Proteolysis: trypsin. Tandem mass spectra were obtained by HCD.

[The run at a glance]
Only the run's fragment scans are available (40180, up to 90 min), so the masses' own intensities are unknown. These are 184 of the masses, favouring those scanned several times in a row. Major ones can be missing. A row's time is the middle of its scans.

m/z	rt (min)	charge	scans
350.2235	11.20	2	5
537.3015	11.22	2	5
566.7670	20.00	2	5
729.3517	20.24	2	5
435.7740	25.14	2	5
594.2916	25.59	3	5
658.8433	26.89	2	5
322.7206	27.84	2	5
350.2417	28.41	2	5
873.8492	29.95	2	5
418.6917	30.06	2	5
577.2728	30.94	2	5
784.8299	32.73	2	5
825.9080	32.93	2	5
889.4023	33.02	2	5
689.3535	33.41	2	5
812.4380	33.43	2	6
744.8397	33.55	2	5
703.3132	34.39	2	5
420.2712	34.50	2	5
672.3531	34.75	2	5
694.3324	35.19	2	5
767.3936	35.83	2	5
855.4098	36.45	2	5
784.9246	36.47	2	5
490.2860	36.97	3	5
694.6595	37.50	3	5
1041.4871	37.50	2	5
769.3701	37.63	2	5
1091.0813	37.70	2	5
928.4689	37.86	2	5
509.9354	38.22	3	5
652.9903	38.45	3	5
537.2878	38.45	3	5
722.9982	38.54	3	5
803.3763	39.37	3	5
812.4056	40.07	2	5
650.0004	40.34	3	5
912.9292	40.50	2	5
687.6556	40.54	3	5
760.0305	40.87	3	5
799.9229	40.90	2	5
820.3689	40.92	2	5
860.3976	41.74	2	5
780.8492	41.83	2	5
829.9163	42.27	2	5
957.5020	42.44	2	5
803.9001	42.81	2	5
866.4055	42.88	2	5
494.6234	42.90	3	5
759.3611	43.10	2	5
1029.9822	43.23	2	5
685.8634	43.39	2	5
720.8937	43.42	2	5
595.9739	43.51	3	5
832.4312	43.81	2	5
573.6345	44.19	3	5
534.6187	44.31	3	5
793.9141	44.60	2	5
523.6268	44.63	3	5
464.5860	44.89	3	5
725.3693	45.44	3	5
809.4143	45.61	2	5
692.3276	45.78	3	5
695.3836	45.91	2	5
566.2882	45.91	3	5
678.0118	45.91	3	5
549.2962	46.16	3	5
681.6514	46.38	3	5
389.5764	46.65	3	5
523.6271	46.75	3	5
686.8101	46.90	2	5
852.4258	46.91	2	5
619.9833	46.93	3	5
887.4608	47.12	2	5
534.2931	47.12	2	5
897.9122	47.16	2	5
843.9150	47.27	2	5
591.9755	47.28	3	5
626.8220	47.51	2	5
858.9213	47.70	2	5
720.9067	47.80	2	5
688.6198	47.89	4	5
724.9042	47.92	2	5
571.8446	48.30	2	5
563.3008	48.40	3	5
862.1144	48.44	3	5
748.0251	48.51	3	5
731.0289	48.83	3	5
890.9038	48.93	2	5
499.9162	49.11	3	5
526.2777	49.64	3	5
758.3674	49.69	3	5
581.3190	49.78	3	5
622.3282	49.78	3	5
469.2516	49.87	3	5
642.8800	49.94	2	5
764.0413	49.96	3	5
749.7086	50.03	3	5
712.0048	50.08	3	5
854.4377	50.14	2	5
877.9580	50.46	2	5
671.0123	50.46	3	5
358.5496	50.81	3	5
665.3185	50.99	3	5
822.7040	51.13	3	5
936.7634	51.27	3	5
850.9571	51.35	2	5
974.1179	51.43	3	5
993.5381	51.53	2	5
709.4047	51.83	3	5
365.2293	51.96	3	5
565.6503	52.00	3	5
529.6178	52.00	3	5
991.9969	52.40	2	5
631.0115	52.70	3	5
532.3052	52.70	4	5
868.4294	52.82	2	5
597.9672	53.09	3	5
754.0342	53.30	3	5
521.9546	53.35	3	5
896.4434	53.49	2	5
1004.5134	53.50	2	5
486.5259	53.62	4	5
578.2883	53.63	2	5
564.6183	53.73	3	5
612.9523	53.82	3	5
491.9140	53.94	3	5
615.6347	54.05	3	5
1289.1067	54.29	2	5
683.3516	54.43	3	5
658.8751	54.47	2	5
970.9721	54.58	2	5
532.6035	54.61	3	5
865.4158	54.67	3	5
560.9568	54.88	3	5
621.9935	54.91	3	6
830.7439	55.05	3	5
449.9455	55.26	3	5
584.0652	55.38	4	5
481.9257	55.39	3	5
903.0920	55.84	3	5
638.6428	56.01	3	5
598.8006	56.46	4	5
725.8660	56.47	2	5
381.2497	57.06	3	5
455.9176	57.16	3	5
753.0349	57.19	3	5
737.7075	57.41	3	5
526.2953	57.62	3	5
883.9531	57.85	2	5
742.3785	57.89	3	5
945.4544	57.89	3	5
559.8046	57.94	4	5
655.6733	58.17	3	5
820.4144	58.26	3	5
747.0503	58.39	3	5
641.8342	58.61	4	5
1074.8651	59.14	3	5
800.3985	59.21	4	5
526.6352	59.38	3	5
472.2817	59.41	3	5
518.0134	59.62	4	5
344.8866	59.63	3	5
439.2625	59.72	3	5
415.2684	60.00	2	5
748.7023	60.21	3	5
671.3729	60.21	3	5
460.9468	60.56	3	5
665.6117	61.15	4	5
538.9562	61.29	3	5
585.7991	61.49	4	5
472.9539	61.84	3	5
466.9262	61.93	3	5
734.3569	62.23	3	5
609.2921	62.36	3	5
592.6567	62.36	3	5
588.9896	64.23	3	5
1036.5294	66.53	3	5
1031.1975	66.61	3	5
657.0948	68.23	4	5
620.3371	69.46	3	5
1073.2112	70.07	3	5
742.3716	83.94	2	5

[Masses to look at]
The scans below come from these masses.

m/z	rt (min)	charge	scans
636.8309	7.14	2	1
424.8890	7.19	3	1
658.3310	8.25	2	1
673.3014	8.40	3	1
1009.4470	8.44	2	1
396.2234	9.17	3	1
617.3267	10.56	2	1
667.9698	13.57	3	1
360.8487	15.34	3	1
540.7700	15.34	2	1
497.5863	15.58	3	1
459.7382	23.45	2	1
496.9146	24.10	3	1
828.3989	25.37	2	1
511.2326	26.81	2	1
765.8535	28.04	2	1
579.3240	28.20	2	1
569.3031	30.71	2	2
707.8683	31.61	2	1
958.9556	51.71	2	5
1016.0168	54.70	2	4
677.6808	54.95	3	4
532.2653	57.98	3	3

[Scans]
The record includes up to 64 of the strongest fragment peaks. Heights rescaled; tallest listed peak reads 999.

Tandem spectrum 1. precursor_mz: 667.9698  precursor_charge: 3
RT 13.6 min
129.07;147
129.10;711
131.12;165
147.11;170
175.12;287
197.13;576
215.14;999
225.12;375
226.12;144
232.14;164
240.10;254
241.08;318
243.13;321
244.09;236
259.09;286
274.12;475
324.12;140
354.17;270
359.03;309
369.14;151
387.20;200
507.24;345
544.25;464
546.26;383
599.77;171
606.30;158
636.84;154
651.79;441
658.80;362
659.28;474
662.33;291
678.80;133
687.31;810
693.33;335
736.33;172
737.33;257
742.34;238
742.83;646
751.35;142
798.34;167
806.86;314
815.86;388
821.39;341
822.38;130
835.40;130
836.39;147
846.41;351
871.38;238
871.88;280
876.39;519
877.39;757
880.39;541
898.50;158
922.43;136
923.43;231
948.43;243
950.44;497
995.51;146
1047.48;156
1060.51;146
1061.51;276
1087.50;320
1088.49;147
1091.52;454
Sequence: ELEEQASQHEQSVNSMR
Conf.: 0.99
Identified fragments:
* 175.12 = y(1)
* 215.14 = a(2)
* 225.12 = b(2)-H2O
* 241.08 = internal-EE-H2O
* 243.13 = b(2)
* 259.09 = internal-EE
* 354.17 = b(3)-H2O
* 507.24 = y(4)
* 544.25 = y(9)++
* 599.77 = y(10)-NH3++
* 606.30 = y(5)
* 651.79 = y(11)++
* 678.80 = y(12)-NH3++
* 687.31 = y(12)++
* 693.33 = y(6)
* 742.34 = y(13)-H2O++
* 742.83 = y(13)-NH3++
* 751.35 = y(13)++
* 806.86 = y(14)-H2O++
* 815.86 = y(14)++
* 821.39 = y(7)
* 871.38 = y(15)-H2O++
* 871.88 = y(15)-NH3++
* 880.39 = y(15)++
* 950.44 = y(8)
* 1087.50 = y(9)

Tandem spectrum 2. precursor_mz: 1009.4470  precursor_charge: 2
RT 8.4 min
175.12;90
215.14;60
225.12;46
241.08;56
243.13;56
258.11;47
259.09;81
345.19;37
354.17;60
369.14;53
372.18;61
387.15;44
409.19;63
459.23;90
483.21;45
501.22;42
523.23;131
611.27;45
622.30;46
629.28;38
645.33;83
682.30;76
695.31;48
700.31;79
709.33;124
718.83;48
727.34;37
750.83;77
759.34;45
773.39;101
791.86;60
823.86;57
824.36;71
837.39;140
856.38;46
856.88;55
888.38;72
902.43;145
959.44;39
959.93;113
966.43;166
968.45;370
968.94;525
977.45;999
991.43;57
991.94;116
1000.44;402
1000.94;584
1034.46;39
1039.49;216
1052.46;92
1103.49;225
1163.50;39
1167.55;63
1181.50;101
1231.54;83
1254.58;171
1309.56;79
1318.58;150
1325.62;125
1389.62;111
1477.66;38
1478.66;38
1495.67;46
Relative to scan 1, the neutral mass is about 15.99 Da heavier. Shared peaks include scan 1's b(2) and y(1). Moved by the same mass: scan 1's y(4) to 523.23, y(5) to 622.30, y(6) to 709.33, y(7) to 837.39, y(8) to 966.43.
Sequence: ELEEQASQHEQSVNSM(+15.99)R
Conf.: 0.99
Identified fragments:
* 175.12 = y(1)
* 215.14 = a(2)
* 225.12 = b(2)-H2O
* 241.08 = internal-EE-H2O
* 243.13 = b(2)
* 258.11 = internal-EQ
* 259.09 = internal-EE
* 345.19 = y(3)-CH4SO
* 354.17 = b(3)-H2O
* 369.14 = internal-EEQ-H2O
* 372.18 = b(3)
* 387.15 = internal-EEQ
* 409.19 = y(3)
* 459.23 = y(4)-CH4SO
* 483.21 = b(4)-H2O
* 501.22 = b(4)
* 523.23 = y(4)
* 611.27 = b(5)-H2O
* 622.30 = y(5)
* 629.28 = b(5)
* 645.33 = y(6)-CH4SO
* 682.30 = b(6)-H2O
* 695.31 = y(12)++
* 700.31 = b(6)
* 709.33 = y(6)
* 727.34 = y(13)-CH4SO++
* 750.83 = y(13)-NH3++
* 759.34 = y(13)++
* 773.39 = y(7)-CH4SO
* 791.86 = y(14)-CH4SO++
* 823.86 = y(14)++
* 824.36 = y(14)++ M+1
* 837.39 = y(7)
* 856.38 = y(15)-CH4SO++
* 856.88 = y(15)-CH4SO++ M+1
* 888.38 = y(15)++
* 902.43 = y(8)-CH4SO
* 966.43 = y(8)
* 977.45 = parent-CH4SO++
* 1000.44 = parent-H2O++
* 1000.94 = parent-NH3++
* 1034.46 = b(9)-H2O
* 1039.49 = y(9)-CH4SO
* 1052.46 = b(9)
* 1103.49 = y(9)
* 1163.50 = b(10)-H2O
* 1167.55 = y(10)-CH4SO
* 1181.50 = b(10)
* 1231.54 = y(10)
* 1254.58 = y(11)-CH4SO
* 1309.56 = b(11)
* 1318.58 = y(11)
* 1325.62 = y(12)-CH4SO
* 1389.62 = y(12)
* 1477.66 = b(13)-H2O
* 1478.66 = b(13)-H2O M+1
* 1495.67 = b(13)

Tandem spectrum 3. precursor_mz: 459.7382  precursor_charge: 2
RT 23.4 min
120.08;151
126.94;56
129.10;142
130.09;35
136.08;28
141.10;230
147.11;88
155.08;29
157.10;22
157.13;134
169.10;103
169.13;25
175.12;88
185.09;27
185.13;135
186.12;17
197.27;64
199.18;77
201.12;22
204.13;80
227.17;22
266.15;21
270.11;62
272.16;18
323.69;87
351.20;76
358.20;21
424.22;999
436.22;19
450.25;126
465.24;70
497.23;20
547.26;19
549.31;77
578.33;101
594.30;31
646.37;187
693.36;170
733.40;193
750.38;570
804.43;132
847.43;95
Sequence: APGDLNFGK
Conf.: 0.99
Identified fragments:
* 120.08 = imm(F)
* 129.10 = y(1)-H2O
* 130.09 = y(1)-NH3
* 141.10 = a(2)
* 147.11 = y(1)
* 155.08 = internal-PG
* 169.10 = b(2)
* 186.12 = y(2)-H2O
* 204.13 = y(2)
* 270.11 = internal-PGD
* 351.20 = y(3)
* 424.22 = y(8)++
* 436.22 = b(5)-H2O
* 465.24 = y(4)
* 497.23 = internal-PGDLN
* 578.33 = y(5)
* 693.36 = y(6)
* 750.38 = y(7)
* 847.43 = y(8)
Further peaks fit a co-eluting peptide: IASPVFQR [z=2] - y(1) 175.12, b(2) 185.13, b(3) 272.16, y(3) 450.25, y(4) 549.31, y(5) 646.37, y(6) 733.40, y(7) 804.43

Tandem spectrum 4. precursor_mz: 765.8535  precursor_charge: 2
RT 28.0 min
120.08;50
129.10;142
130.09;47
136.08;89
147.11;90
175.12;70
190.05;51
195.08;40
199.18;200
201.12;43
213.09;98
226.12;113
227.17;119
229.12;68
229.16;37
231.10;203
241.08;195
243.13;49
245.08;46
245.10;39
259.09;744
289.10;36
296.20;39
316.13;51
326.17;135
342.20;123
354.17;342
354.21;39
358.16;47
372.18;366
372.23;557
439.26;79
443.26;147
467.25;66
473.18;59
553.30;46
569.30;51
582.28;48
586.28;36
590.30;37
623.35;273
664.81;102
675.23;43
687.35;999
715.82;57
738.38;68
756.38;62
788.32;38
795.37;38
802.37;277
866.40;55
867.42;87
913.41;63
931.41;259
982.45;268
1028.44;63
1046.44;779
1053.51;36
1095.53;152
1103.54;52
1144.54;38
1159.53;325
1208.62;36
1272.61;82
Sequence: EELLDEDPM(+15.99)APQK
Conf.: 0.99
Identified fragments:
* 129.10 = y(1)-H2O
* 130.09 = y(1)-NH3
* 147.11 = y(1)
* 199.18 = internal-LL-CO
* 201.12 = internal-LD-CO
* 213.09 = internal-DP
* 226.12 = internal-PQ
* 227.17 = internal-LL
* 229.12 = internal-LD
* 231.10 = a(2)
* 241.08 = b(2)-H2O
* 243.13 = internal-EL
* 245.08 = internal-DE
* 245.10 = internal-PM(+15.99)
* 259.09 = b(2)
* 316.13 = internal-PM(+15.99)A
* 342.20 = internal-LLD
* 354.17 = b(3)-H2O
* 354.21 = y(3)-H2O
* 372.18 = b(3)
* 372.23 = y(3)
* 443.26 = y(4)
* 467.25 = b(4)-H2O
* 473.18 = internal-LDED
* 582.28 = b(5)-H2O
* 590.30 = y(5)
* 623.35 = y(6)-CH4SO
* 687.35 = y(6)
* 738.38 = y(7)-CH4SO
* 802.37 = y(7)
* 867.42 = y(8)-CH4SO
* 913.41 = y(8)-H2O
* 931.41 = y(8)
* 982.45 = y(9)-CH4SO
* 1028.44 = y(9)-H2O
* 1046.44 = y(9)
* 1095.53 = y(10)-CH4SO
* 1159.53 = y(10)
* 1208.62 = y(11)-CH4SO
* 1272.61 = y(11)

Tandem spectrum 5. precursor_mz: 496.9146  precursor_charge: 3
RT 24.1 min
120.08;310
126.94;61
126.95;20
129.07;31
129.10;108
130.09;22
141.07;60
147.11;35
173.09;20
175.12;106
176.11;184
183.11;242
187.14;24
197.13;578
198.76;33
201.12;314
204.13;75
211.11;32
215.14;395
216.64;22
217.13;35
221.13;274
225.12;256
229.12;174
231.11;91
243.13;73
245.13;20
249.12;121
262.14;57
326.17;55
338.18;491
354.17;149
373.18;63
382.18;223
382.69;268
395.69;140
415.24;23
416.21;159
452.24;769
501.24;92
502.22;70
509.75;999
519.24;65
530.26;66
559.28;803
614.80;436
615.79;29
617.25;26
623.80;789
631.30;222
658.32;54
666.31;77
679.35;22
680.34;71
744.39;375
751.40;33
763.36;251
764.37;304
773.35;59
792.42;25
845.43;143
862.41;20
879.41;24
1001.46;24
Sequence: ELEVDLDNETRR
Conf.: 0.99
Identified fragments:
* 175.12 = y(1)
* 201.12 = internal-EV-CO
* 211.11 = internal-EV-H2O
* 215.14 = a(2)
* 216.64 = y(3)++
* 225.12 = b(2)-H2O
* 229.12 = internal-EV
* 243.13 = b(2)
* 338.18 = y(5)++
* 354.17 = b(3)-H2O
* 395.69 = y(6)++
* 415.24 = y(3)-NH3
* 452.24 = y(7)++
* 501.24 = y(8)-NH3++
* 509.75 = y(8)++
* 559.28 = y(9)++
* 614.80 = y(10)-H2O++
* 623.80 = y(10)++
* 658.32 = y(5)-NH3
* 680.34 = y(11)++
* 773.35 = y(6)-NH3
* 1001.46 = y(8)-NH3
Further peaks fit a co-eluting peptide: FTLTNPDGK [z=2] - y(1) 147.11, y(2) 204.13, b(2) 249.12, y(4) 416.21, y(5) 530.26, y(6) 631.30, y(7) 744.39, y(8) 845.43

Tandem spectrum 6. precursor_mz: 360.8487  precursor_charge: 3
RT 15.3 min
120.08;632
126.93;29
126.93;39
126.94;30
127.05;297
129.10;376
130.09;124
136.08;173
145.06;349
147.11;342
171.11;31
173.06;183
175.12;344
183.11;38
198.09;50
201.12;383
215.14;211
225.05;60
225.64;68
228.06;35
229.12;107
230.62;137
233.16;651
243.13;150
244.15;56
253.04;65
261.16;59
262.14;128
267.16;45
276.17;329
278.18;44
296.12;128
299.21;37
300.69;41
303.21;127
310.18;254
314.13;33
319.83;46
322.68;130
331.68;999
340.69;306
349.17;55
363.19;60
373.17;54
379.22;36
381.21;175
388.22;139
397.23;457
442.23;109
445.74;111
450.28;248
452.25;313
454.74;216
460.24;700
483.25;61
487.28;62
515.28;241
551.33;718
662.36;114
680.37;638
Sequence: DGDLETFKR
Conf.: 0.99
Identified fragments:
* 120.08 = imm(F)
* 145.06 = a(2)
* 173.06 = b(2)
* 175.12 = y(1)
* 201.12 = internal-DL-CO
* 215.14 = internal-LE-CO
* 225.64 = y(3)++
* 229.12 = internal-DL
* 243.13 = internal-LE
* 267.16 = y(4)-H2O++
* 276.17 = y(4)++
* 303.21 = y(2)
* 331.68 = y(5)-H2O++
* 340.69 = y(5)++
* 388.22 = y(6)-H2O++
* 397.23 = y(6)++
* 445.74 = y(7)-H2O++
* 450.28 = y(3)
* 454.74 = y(7)++
* 483.25 = y(8)++
* 551.33 = y(4)
* 662.36 = y(5)-H2O
* 680.37 = y(5)

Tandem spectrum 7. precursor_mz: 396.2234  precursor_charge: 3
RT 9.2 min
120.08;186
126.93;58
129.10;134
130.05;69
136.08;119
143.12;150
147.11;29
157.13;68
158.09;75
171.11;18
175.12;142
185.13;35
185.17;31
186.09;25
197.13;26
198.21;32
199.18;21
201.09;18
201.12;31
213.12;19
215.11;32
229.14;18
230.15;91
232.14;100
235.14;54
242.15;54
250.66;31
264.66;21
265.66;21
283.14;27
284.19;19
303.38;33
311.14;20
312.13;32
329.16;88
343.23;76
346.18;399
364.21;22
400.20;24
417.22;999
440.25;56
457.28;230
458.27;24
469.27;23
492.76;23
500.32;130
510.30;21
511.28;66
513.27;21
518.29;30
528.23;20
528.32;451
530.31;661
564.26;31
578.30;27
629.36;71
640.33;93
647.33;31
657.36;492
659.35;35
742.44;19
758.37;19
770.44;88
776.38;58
Sequence: SK(+14.02)LNAELANGR
Conf.: 0.85
Identified fragments:
* 157.13 = internal-LA-CO
* 158.09 = y(1)-NH3
* 175.12 = y(1)
* 185.13 = internal-LA
* 186.09 = internal-NA
* 201.09 = internal-AE
* 213.12 = b(2)-NH3
* 215.11 = y(2)-NH3
* 229.14 = b(4)++
* 230.15 = b(2)
* 232.14 = y(2)
* 264.66 = b(5)++
* 265.66 = y(5)++
* 329.16 = y(3)-NH3
* 343.23 = b(3)
* 346.18 = y(3)
* 400.20 = y(4)-NH3
* 417.22 = y(4)
* 440.25 = b(4)-NH3
* 457.28 = b(4)
* 500.32 = a(5)
* 510.30 = b(5)-H2O
* 511.28 = b(5)-NH3
* 513.27 = y(5)-NH3
* 528.32 = b(5)
* 530.31 = y(5)
* 629.36 = a(6)
* 640.33 = b(6)-NH3
* 657.36 = b(6)
* 659.35 = y(6)
* 742.44 = a(7)
* 770.44 = b(7)

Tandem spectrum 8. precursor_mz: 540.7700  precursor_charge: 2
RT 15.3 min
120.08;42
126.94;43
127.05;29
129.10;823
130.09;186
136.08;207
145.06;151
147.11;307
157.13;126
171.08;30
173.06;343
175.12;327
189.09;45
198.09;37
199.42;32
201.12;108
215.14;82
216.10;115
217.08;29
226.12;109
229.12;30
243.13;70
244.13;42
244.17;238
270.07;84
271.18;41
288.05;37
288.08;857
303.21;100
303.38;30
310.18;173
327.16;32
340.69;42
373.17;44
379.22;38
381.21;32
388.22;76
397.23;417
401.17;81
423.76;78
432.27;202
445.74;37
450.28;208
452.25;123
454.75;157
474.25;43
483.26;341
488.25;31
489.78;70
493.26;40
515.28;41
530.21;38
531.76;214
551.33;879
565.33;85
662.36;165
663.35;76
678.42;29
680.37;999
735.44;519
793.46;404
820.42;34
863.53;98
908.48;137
The same neutral mass as scan 6, at another charge and at about the same time. Recurring here: scan 6's y(2), y(3), y(4), y(5), y(5)++, y(6)++, y(7)++ and y(8)++.
Sequence: DGDLETFKR
Conf.: 0.99
Identified fragments:
* 120.08 = imm(F)
* 145.06 = a(2)
* 173.06 = b(2)
* 175.12 = y(1)
* 201.12 = internal-DL-CO
* 215.14 = internal-LE-CO
* 229.12 = internal-DL
* 243.13 = internal-LE
* 270.07 = b(3)-H2O
* 288.08 = b(3)
* 303.21 = y(2)
* 340.69 = y(5)++
* 373.17 = a(4)
* 388.22 = y(6)-H2O++
* 397.23 = y(6)++
* 401.17 = b(4)
* 432.27 = y(3)-H2O
* 445.74 = y(7)-H2O++
* 450.28 = y(3)
* 454.75 = y(7)++
* 474.25 = y(8)-H2O++
* 483.26 = y(8)++
* 530.21 = b(5)
* 531.76 = parent-H2O++
* 551.33 = y(4)
* 662.36 = y(5)-H2O
* 663.35 = y(5)-NH3
* 680.37 = y(5)
* 793.46 = y(6)
* 908.48 = y(7)

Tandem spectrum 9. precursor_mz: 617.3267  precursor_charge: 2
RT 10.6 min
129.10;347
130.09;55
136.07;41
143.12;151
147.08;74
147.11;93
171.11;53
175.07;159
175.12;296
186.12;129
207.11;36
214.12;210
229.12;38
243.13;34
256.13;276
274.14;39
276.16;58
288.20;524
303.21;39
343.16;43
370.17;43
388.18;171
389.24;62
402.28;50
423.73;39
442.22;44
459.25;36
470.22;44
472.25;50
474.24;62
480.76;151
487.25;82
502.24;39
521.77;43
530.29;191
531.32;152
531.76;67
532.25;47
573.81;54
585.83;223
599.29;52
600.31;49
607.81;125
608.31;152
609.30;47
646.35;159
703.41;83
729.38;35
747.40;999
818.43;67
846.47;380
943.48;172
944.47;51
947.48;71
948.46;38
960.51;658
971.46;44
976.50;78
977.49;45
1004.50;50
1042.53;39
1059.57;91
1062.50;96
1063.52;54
Sequence: SSVNVTDEVKR
Conf.: 0.99
Identified fragments:
* 147.08 = a(2)
* 175.07 = b(2)
* 175.12 = y(1)
* 186.12 = internal-VN-CO
* 214.12 = internal-VN
* 229.12 = internal-EV
* 256.13 = b(3)-H2O
* 274.14 = b(3)
* 370.17 = b(4)-H2O
* 388.18 = b(4)
* 402.28 = y(3)
* 423.73 = y(7)++
* 470.22 = b(5)-NH3
* 472.25 = y(8)-NH3++
* 480.76 = y(8)++
* 487.25 = b(5)
* 530.29 = y(9)++
* 531.32 = y(4)
* 573.81 = y(10)++
* 608.31 = parent-H2O++
* 646.35 = y(5)
* 747.40 = y(6)
* 846.47 = y(7)
* 943.48 = y(8)-NH3
* 960.51 = y(8)
* 1059.57 = y(9)

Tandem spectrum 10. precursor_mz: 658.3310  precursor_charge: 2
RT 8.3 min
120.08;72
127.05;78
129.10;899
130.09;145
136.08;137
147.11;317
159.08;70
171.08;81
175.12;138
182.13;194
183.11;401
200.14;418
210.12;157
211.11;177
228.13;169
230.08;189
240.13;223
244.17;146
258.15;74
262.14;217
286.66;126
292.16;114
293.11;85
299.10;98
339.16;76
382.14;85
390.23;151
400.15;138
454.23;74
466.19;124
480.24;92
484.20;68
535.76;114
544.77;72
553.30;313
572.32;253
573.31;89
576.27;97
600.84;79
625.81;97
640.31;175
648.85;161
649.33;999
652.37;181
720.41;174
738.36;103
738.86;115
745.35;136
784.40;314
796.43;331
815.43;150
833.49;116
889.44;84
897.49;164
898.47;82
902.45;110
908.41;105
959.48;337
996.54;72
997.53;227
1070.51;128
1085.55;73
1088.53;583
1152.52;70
Sequence: QVEGSYVYKDK
Conf.: 0.99
Identified fragments:
* 129.10 = y(1)-H2O
* 130.09 = y(1)-NH3
* 136.08 = imm(Y)
* 147.11 = y(1)
* 200.14 = a(2)
* 210.12 = b(2)-H2O
* 211.11 = b(2)-NH3
* 228.13 = b(2)
* 262.14 = y(2)
* 292.16 = internal-YK
* 339.16 = b(3)-H2O
* 390.23 = y(3)
* 480.24 = y(8)++
* 484.20 = b(5)-NH3
* 535.76 = y(9)-H2O++
* 544.77 = y(9)++
* 553.30 = y(4)
* 576.27 = b(10)-H2O++
* 649.33 = parent-H2O++
* 652.37 = y(5)
* 745.35 = b(7)-H2O
* 815.43 = y(6)
* 902.45 = y(7)
* 908.41 = b(8)-H2O
* 959.48 = y(8)
* 1070.51 = y(9)-H2O
* 1088.53 = y(9)
* 1152.52 = b(10)-NH3

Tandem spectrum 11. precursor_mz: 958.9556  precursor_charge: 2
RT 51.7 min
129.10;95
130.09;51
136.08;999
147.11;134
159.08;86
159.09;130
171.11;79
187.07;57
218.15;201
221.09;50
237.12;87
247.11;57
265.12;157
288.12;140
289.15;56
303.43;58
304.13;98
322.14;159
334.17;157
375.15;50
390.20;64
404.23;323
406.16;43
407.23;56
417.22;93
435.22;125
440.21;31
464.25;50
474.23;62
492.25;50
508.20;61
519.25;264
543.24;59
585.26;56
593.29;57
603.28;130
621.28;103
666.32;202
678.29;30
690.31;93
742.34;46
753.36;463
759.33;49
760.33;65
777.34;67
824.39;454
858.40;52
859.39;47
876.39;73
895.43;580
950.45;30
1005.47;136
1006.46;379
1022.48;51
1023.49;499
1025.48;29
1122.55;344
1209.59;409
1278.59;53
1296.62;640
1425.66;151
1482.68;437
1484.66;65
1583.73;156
Sequence: LGYTGESSVQAASFDWAK
Conf.: 0.99
Identified fragments:
* 129.10 = y(1)-H2O
* 130.09 = y(1)-NH3
* 136.08 = imm(Y)
* 147.11 = y(1)
* 159.08 = internal-TG
* 159.09 = imm(W)
* 171.11 = b(2)
* 187.07 = internal-GE
* 218.15 = y(2)
* 221.09 = internal-GY
* 237.12 = internal-YT-CO
* 247.11 = internal-YT-H2O
* 265.12 = internal-YT
* 288.12 = internal-TGE
* 304.13 = internal-GYT-H2O
* 322.14 = internal-GYT
* 334.17 = b(3)
* 375.15 = internal-TGES
* 404.23 = y(3)
* 407.23 = a(4)
* 417.22 = b(4)-H2O
* 435.22 = b(4)
* 464.25 = a(5)
* 474.23 = b(5)-H2O
* 492.25 = b(5)
* 519.25 = y(4)
* 603.28 = b(6)-H2O
* 621.28 = b(6)
* 666.32 = y(5)
* 690.31 = b(7)-H2O
* 753.36 = y(6)
* 777.34 = b(8)-H2O
* 824.39 = y(7)
* 895.43 = y(8)
* 1006.46 = y(9)-NH3
* 1022.48 = b(10)
* 1023.49 = y(9)
* 1122.55 = y(10)
* 1209.59 = y(11)
* 1296.62 = y(12)
* 1425.66 = y(13)
* 1482.68 = y(14)
* 1583.73 = y(15)

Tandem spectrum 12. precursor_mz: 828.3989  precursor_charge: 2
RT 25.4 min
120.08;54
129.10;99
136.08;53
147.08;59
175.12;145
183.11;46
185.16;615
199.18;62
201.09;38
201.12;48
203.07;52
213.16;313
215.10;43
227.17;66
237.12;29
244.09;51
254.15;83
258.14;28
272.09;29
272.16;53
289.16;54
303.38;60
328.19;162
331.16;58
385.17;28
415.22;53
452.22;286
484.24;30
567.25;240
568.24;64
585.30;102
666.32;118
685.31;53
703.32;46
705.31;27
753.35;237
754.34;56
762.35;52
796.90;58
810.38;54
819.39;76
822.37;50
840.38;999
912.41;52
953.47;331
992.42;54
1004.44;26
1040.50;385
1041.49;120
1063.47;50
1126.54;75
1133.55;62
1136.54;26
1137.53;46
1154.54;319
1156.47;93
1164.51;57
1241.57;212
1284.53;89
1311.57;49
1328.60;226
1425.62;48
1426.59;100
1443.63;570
Sequence: IVDSSNSISSVDYNR
Conf.: 0.99
Identified fragments:
* 136.08 = imm(Y)
* 175.12 = y(1)
* 183.11 = internal-SI-H2O
* 185.16 = a(2)
* 201.12 = internal-SI
* 203.07 = internal-DS
* 213.16 = b(2)
* 215.10 = internal-VD
* 289.16 = y(2)
* 328.19 = b(3)
* 415.22 = b(4)
* 452.22 = y(3)
* 484.24 = b(5)-H2O
* 567.25 = y(4)
* 666.32 = y(5)
* 685.31 = b(7)-H2O
* 703.32 = b(7)
* 753.35 = y(6)
* 819.39 = parent-H2O++
* 822.37 = y(7)-H2O
* 840.38 = y(7)
* 953.47 = y(8)
* 1040.50 = y(9)
* 1136.54 = y(10)-H2O
* 1154.54 = y(10)
* 1241.57 = y(11)
* 1328.60 = y(12)
* 1425.62 = y(13)-H2O
* 1426.59 = y(13)-NH3
* 1443.63 = y(13)

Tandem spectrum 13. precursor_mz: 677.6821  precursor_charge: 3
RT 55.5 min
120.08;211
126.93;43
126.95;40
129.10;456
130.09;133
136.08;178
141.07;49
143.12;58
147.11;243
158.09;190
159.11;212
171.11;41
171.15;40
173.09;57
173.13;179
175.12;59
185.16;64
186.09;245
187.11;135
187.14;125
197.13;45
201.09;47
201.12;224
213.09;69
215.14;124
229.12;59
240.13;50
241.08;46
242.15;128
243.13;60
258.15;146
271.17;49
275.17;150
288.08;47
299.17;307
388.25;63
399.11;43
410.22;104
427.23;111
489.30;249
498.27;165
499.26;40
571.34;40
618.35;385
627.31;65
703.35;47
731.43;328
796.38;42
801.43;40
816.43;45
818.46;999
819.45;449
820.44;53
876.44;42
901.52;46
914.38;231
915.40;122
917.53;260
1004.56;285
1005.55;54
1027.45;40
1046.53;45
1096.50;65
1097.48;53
Sequence: NALQAEGDDLSVSLETLQK
Conf.: 0.99
Identified fragments:
* 129.10 = y(1)-H2O
* 130.09 = y(1)-NH3
* 147.11 = y(1)
* 158.09 = a(2)
* 159.11 = internal-SV-CO
* 173.09 = internal-AE-CO
* 173.13 = internal-LS-CO
* 186.09 = b(2)
* 187.11 = internal-SV
* 187.14 = internal-TL-CO
* 197.13 = internal-TL-H2O
* 201.09 = internal-AE
* 201.12 = internal-LS
* 215.14 = internal-TL
* 229.12 = internal-DL
* 242.15 = internal-LQ
* 243.13 = internal-LE
* 258.15 = y(2)-NH3
* 271.17 = a(3)
* 275.17 = y(2)
* 288.08 = internal-GDD
* 299.17 = b(3)
* 388.25 = y(3)
* 427.23 = b(4)
* 489.30 = y(4)
* 498.27 = b(5)
* 618.35 = y(5)
* 627.31 = b(6)
* 731.43 = y(6)
* 801.43 = y(7)-NH3
* 818.46 = y(7)
* 914.38 = b(9)
* 917.53 = y(8)
* 1004.56 = y(9)
* 1096.50 = b(11)-H2O
* 1097.48 = b(11)-NH3

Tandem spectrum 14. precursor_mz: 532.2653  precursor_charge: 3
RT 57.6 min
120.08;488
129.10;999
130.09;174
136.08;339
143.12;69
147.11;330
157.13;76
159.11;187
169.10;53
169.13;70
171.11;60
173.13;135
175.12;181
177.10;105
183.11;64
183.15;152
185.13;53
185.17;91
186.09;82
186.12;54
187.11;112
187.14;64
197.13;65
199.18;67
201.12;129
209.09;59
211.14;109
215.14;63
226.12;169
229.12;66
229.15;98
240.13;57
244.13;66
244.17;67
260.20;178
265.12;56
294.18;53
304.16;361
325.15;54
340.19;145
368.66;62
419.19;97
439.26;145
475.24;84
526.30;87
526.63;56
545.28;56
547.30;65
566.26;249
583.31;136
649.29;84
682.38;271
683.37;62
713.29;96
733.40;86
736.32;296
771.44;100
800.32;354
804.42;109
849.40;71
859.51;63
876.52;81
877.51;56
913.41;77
Sequence: DKPLEVLSM(+15.99)FDER
Conf.: 0.99
Identified fragments:
* 120.08 = imm(F)
* 175.12 = y(1)
* 226.12 = b(2)-H2O
* 244.13 = b(2)
* 304.16 = y(2)
* 340.19 = internal-PLE
* 419.19 = y(3)
* 439.26 = internal-PLEV
* 566.26 = y(4)
* 583.31 = b(5)
* 682.38 = b(6)
* 713.29 = y(5)
* 736.32 = y(6)-CH4SO
* 800.32 = y(6)
* 913.41 = y(7)

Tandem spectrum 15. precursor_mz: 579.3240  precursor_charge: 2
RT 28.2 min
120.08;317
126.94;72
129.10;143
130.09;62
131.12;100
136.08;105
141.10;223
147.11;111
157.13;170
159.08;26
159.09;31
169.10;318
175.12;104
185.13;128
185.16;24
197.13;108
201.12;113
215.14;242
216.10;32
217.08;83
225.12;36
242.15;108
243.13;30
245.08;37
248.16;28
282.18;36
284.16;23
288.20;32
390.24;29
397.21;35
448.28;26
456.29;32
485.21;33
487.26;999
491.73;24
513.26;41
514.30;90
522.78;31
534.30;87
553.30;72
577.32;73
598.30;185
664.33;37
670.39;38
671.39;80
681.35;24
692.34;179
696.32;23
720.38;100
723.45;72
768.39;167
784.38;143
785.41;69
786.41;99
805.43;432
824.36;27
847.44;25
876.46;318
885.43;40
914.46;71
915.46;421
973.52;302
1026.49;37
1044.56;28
Sequence: IAPALDESTIK
Conf.: 0.99
Identified fragments:
* 129.10 = y(1)-H2O
* 130.09 = y(1)-NH3
* 147.11 = y(1)
* 157.13 = a(2)
* 185.13 = b(2)
* 282.18 = b(3)
* 397.21 = internal-PALD
* 448.28 = y(4)
* 487.26 = y(9)++
* 522.78 = y(10)++
* 577.32 = y(5)
* 692.34 = y(6)
* 805.43 = y(7)
* 876.46 = y(8)
* 973.52 = y(9)
* 1044.56 = y(10)

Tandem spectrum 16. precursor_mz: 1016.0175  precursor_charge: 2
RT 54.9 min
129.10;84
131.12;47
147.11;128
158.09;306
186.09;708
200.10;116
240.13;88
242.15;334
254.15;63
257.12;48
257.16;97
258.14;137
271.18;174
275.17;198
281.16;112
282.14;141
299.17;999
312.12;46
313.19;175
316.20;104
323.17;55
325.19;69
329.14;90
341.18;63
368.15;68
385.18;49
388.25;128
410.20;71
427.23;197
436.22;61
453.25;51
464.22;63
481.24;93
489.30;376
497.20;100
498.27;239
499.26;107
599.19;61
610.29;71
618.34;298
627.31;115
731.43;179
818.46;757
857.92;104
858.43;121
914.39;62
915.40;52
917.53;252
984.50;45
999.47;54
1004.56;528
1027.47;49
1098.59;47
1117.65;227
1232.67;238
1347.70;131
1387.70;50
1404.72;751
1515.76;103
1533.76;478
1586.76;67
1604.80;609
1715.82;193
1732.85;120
Same neutral mass as scan 13, in a different charge state. The peaks in common include that scan's y(2), y(3), y(4), y(5), y(6), y(7), y(8) and y(9).
Sequence: NALQAEGDDLSVSLETLQK
Conf.: 0.99
Identified fragments:
* 129.10 = y(1)-H2O
* 147.11 = y(1)
* 158.09 = a(2)
* 186.09 = b(2)
* 200.10 = internal-QA
* 242.15 = internal-LQ
* 257.16 = y(2)-H2O
* 258.14 = y(2)-NH3
* 271.18 = a(3)
* 275.17 = y(2)
* 281.16 = b(3)-H2O
* 282.14 = b(3)-NH3
* 299.17 = b(3)
* 313.19 = internal-ALQ
* 329.14 = internal-QAE
* 388.25 = y(3)
* 410.20 = b(4)-NH3
* 427.23 = b(4)
* 481.24 = b(5)-NH3
* 489.30 = y(4)
* 498.27 = b(5)
* 610.29 = b(6)-NH3
* 618.34 = y(5)
* 627.31 = b(6)
* 731.43 = y(6)
* 818.46 = y(7)
* 857.92 = y(16)-H2O++
* 858.43 = y(16)-H2O++ M+1
* 914.39 = b(9)
* 917.53 = y(8)
* 999.47 = a(10)
* 1004.56 = y(9)
* 1027.47 = b(10)
* 1117.65 = y(10)
* 1232.67 = y(11)
* 1347.70 = y(12)
* 1387.70 = y(13)-NH3
* 1404.72 = y(13)
* 1515.76 = y(14)-H2O
* 1533.76 = y(14)
* 1604.80 = y(15)
* 1715.82 = y(16)-NH3
* 1732.85 = y(16)

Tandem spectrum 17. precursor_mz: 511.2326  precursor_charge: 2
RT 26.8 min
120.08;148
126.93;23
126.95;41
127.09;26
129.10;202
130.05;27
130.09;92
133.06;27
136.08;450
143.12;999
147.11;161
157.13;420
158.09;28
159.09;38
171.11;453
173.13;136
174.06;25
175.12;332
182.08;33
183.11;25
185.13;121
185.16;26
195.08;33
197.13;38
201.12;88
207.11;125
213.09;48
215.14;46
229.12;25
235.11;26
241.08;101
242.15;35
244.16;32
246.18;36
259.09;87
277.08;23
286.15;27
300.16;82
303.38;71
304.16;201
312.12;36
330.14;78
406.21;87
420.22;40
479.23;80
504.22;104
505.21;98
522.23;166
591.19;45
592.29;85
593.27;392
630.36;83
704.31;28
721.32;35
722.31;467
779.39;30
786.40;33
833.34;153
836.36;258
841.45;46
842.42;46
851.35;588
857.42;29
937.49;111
Sequence: GLEEAW(+31.99)ER
Conf.: 0.90
Identified fragments:
* 143.12 = a(2)
* 158.09 = y(1)-NH3
* 159.09 = imm(W)
* 171.11 = b(2)
* 175.12 = y(1)
* 241.08 = internal-EE-H2O
* 259.09 = internal-EE
* 286.15 = y(2)-H2O
* 300.16 = b(3)
* 304.16 = y(2)
* 504.22 = y(3)-H2O
* 505.21 = y(3)-NH3
* 522.23 = y(3)
* 593.27 = y(4)
* 704.31 = y(5)-H2O
* 722.31 = y(5)
* 833.34 = y(6)-H2O
* 851.35 = y(6)

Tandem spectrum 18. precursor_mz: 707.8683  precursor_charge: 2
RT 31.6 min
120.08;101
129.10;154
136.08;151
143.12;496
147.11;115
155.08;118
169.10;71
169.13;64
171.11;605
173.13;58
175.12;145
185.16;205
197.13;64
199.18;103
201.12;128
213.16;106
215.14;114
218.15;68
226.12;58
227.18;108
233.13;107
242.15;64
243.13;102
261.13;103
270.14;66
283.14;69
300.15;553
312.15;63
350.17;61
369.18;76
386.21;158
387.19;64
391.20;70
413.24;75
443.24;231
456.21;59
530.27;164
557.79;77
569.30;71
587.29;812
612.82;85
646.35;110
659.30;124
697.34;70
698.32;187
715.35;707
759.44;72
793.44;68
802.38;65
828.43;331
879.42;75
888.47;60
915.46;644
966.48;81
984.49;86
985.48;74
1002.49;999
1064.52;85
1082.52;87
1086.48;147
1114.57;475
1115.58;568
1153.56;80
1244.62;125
Sequence: GIELSSLQGSGPGGR
Conf.: 0.99
Identified fragments:
* 143.12 = a(2)
* 155.08 = internal-GP
* 171.11 = b(2)
* 173.13 = internal-LS-CO
* 175.12 = y(1)
* 201.12 = internal-LS
* 215.14 = internal-IE-CO
* 242.15 = internal-LQ
* 243.13 = internal-IE
* 300.15 = b(3)
* 386.21 = y(4)
* 413.24 = b(4)
* 443.24 = y(5)
* 530.27 = y(6)
* 569.30 = b(6)-H2O
* 587.29 = y(7)
* 697.34 = y(8)-H2O
* 698.32 = y(8)-NH3
* 715.35 = y(8)
* 915.46 = y(10)
* 984.49 = y(11)-H2O
* 985.48 = y(11)-NH3
* 1002.49 = y(11)
* 1115.58 = y(12)
* 1244.62 = y(13)

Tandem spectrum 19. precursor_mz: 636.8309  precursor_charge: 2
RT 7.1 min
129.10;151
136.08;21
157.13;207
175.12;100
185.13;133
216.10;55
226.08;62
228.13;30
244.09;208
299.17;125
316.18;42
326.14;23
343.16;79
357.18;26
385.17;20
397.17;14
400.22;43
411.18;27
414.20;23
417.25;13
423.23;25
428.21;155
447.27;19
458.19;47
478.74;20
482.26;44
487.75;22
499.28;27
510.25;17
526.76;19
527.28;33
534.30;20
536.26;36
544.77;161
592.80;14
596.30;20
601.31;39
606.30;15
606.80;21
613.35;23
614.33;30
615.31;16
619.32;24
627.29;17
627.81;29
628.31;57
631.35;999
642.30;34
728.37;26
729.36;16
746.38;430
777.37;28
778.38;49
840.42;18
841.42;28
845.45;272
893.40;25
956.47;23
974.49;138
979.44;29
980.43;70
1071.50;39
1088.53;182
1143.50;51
Sequence: ALNEVDPSGSKR
Conf.: 0.99
Identified fragments:
* 157.13 = a(2)
* 175.12 = y(1)
* 185.13 = b(2)
* 216.10 = internal-NE-CO
* 226.08 = internal-NE-H2O
* 228.13 = internal-LN
* 244.09 = internal-NE
* 299.17 = b(3)
* 316.18 = y(6)++
* 343.16 = internal-NEV
* 357.18 = internal-LNE
* 400.22 = a(4)
* 423.23 = y(8)++
* 428.21 = b(4)
* 447.27 = y(4)
* 458.19 = internal-NEVD
* 478.74 = y(9)-H2O++
* 487.75 = y(9)++
* 499.28 = a(5)
* 510.25 = b(5)-NH3
* 527.28 = b(5)
* 534.30 = y(5)
* 536.26 = y(10)-NH3++
* 544.77 = y(10)++
* 592.80 = y(11)-NH3++
* 601.31 = y(11)++
* 613.35 = y(6)-H2O
* 614.33 = y(6)-NH3
* 628.31 = parent-NH3++
* 631.35 = y(6)
* 642.30 = b(6)
* 728.37 = y(7)-H2O
* 729.36 = y(7)-NH3
* 746.38 = y(7)
* 845.45 = y(8)
* 956.47 = y(9)-H2O
* 974.49 = y(9)
* 1071.50 = y(10)-NH3
* 1088.53 = y(10)

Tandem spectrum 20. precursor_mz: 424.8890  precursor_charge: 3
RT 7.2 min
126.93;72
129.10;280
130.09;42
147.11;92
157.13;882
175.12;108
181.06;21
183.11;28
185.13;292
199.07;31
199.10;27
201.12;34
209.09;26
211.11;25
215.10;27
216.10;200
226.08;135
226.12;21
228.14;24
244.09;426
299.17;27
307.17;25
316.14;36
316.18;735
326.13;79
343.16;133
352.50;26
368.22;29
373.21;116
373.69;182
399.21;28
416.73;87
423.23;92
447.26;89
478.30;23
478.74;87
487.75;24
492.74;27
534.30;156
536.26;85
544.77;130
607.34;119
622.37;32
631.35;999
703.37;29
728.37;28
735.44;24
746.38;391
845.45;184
The same neutral mass as scan 19, in a different charge state and at about the same time. The peaks in common include scan 19's y(5), y(6), y(6)++, y(7), y(8), y(8)++, y(9)++ and y(10)++.
Sequence: ALNEVDPSGSKR
Conf.: 0.99
Identified fragments:
* 157.13 = a(2)
* 175.12 = y(1)
* 185.13 = b(2)
* 215.10 = internal-VD
* 216.10 = internal-NE-CO
* 226.08 = internal-NE-H2O
* 228.14 = internal-LN
* 244.09 = internal-NE
* 299.17 = b(3)
* 307.17 = y(6)-H2O++
* 316.18 = y(6)++
* 343.16 = internal-NEV
* 373.21 = y(3)-NH3
* 373.69 = y(7)++
* 423.23 = y(8)++
* 447.26 = y(4)
* 478.74 = y(9)-H2O++
* 487.75 = y(9)++
* 534.30 = y(5)
* 536.26 = y(10)-NH3++
* 544.77 = y(10)++
* 631.35 = y(6)
* 728.37 = y(7)-H2O
* 746.38 = y(7)
* 845.45 = y(8)

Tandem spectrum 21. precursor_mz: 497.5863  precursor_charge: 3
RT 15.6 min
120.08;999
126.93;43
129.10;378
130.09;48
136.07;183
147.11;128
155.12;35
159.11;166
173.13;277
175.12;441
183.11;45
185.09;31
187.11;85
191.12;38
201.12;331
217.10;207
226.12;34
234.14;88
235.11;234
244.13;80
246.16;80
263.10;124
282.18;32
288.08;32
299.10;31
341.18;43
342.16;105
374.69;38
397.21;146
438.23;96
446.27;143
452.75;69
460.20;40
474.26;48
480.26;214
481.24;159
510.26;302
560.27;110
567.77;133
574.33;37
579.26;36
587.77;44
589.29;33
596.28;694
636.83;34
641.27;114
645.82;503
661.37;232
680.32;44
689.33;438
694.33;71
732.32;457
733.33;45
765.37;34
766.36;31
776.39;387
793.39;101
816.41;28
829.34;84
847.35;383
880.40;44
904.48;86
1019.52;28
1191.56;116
Sequence: LSVGDDKDSQSLAR
Conf.: 0.99
Identified fragments:
* 159.11 = internal-SV-CO
* 173.13 = a(2)
* 175.12 = y(1)
* 183.11 = b(2)-H2O
* 187.11 = internal-SV
* 201.12 = b(2)
* 244.13 = internal-DK
* 246.16 = y(2)
* 282.18 = b(3)-H2O
* 288.08 = internal-GDD
* 446.27 = y(4)
* 452.75 = y(8)++
* 510.26 = y(9)++
* 567.77 = y(10)++
* 574.33 = y(5)
* 587.77 = y(11)-NH3++
* 596.28 = y(11)++
* 645.82 = y(12)++
* 661.37 = y(6)
* 689.33 = y(13)++
* 776.39 = y(7)
* 904.48 = y(8)
* 1191.56 = y(11)

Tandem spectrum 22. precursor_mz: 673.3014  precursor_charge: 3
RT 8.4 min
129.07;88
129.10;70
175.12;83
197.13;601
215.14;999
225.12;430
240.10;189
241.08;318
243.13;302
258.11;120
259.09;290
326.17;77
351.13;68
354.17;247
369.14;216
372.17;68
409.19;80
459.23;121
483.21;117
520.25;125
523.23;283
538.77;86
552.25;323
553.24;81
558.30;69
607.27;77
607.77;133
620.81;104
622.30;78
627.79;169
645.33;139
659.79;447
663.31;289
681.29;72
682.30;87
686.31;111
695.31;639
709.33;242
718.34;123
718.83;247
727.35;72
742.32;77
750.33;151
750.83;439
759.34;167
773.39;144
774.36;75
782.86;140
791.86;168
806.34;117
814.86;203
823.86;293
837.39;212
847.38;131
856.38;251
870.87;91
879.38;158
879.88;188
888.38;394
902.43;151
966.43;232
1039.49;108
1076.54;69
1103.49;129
Same neutral mass as scan 2, in a different charge state and at about the same time. The peaks in common include scan 2's y(6), y(7), y(8), y(9), y(12)++, y(13)++, y(14)++ and y(15)++.
Sequence: ELEEQASQHEQSVNSM(+15.99)R
Conf.: 0.99
Identified fragments:
* 175.12 = y(1)
* 215.14 = a(2)
* 225.12 = b(2)-H2O
* 240.10 = internal-EQ-H2O
* 241.08 = internal-EE-H2O
* 243.13 = b(2)
* 258.11 = internal-EQ
* 259.09 = internal-EE
* 354.17 = b(3)-H2O
* 372.17 = b(3)
* 409.19 = y(3)
* 459.23 = y(4)-CH4SO
* 483.21 = b(4)-H2O
* 520.25 = y(9)-CH4SO++
* 523.23 = y(4)
* 552.25 = y(9)++
* 558.30 = y(5)-CH4SO
* 607.27 = y(10)-H2O++
* 607.77 = y(10)-NH3++
* 622.30 = y(5)
* 627.79 = y(11)-CH4SO++
* 645.33 = y(6)-CH4SO
* 659.79 = y(11)++
* 663.31 = y(12)-CH4SO++
* 682.30 = b(6)-H2O
* 686.31 = y(12)-H2O++
* 695.31 = y(12)++
* 709.33 = y(6)
* 727.35 = y(13)-CH4SO++
* 750.33 = y(13)-H2O++
* 750.83 = y(13)-NH3++
* 759.34 = y(13)++
* 773.39 = y(7)-CH4SO
* 791.86 = y(14)-CH4SO++
* 814.86 = y(14)-H2O++
* 823.86 = y(14)++
* 837.39 = y(7)
* 856.38 = y(15)-CH4SO++
* 879.38 = y(15)-H2O++
* 879.88 = y(15)-H2O++ M+1
* 888.38 = y(15)++
* 902.43 = y(8)-CH4SO
* 966.43 = y(8)
* 1039.49 = y(9)-CH4SO
* 1103.49 = y(9)

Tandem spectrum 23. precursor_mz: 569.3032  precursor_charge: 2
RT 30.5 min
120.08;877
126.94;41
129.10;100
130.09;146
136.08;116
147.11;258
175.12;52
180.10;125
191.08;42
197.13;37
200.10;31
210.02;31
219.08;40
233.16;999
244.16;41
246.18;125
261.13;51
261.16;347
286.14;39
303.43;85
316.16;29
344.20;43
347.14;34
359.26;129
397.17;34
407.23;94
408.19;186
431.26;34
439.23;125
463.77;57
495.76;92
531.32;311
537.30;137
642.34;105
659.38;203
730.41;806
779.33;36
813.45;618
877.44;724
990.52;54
Sequence: FLM(+15.99)AQGDLVK
Conf.: 0.99
Identified fragments:
* 120.08 = imm(F)
* 129.10 = y(1)-H2O
* 130.09 = y(1)-NH3
* 147.11 = y(1)
* 191.08 = internal-M(+15.99)A-CO
* 200.10 = internal-AQ
* 219.08 = internal-M(+15.99)A
* 233.16 = a(2)
* 246.18 = y(2)
* 261.16 = b(2)
* 286.14 = internal-GDL
* 344.20 = b(3)-CH4SO
* 347.14 = internal-M(+15.99)AQ
* 359.26 = y(3)
* 407.23 = y(8)-CH4SO++
* 408.19 = b(3)
* 439.23 = y(8)++
* 463.77 = y(9)-CH4SO++
* 495.76 = y(9)++
* 531.32 = y(5)
* 537.30 = parent-CH4SO++
* 642.34 = y(6)-NH3
* 659.38 = y(6)
* 730.41 = y(7)
* 779.33 = b(7)
* 813.45 = y(8)-CH4SO
* 877.44 = y(8)
* 990.52 = y(9)

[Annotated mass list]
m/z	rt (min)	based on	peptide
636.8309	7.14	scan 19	ALNEVDPSGSKR
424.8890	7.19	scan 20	ALNEVDPSGSKR
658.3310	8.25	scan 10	QVEGSYVYKDK
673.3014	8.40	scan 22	ELEEQASQHEQSVNSM(+15.99)R
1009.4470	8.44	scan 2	ELEEQASQHEQSVNSM(+15.99)R
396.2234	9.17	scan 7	SK(+14.02)LNAELANGR
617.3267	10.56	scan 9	SSVNVTDEVKR
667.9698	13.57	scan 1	ELEEQASQHEQSVNSMR
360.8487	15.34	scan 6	DGDLETFKR
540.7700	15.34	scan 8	DGDLETFKR
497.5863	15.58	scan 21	LSVGDDKDSQSLAR
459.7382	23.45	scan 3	APGDLNFGK
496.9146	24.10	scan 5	ELEVDLDNETRR
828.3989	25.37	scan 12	IVDSSNSISSVDYNR
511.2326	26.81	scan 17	GLEEAW(+31.99)ER
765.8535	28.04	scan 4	EELLDEDPM(+15.99)APQK
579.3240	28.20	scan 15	IAPALDESTIK
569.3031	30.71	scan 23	FLM(+15.99)AQGDLVK
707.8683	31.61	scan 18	GIELSSLQGSGPGGR
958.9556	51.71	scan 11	LGYTGESSVQAASFDWAK
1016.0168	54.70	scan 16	NALQAEGDDLSVSLETLQK
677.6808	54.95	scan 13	NALQAEGDDLSVSLETLQK
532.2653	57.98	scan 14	DKPLEVLSM(+15.99)FDER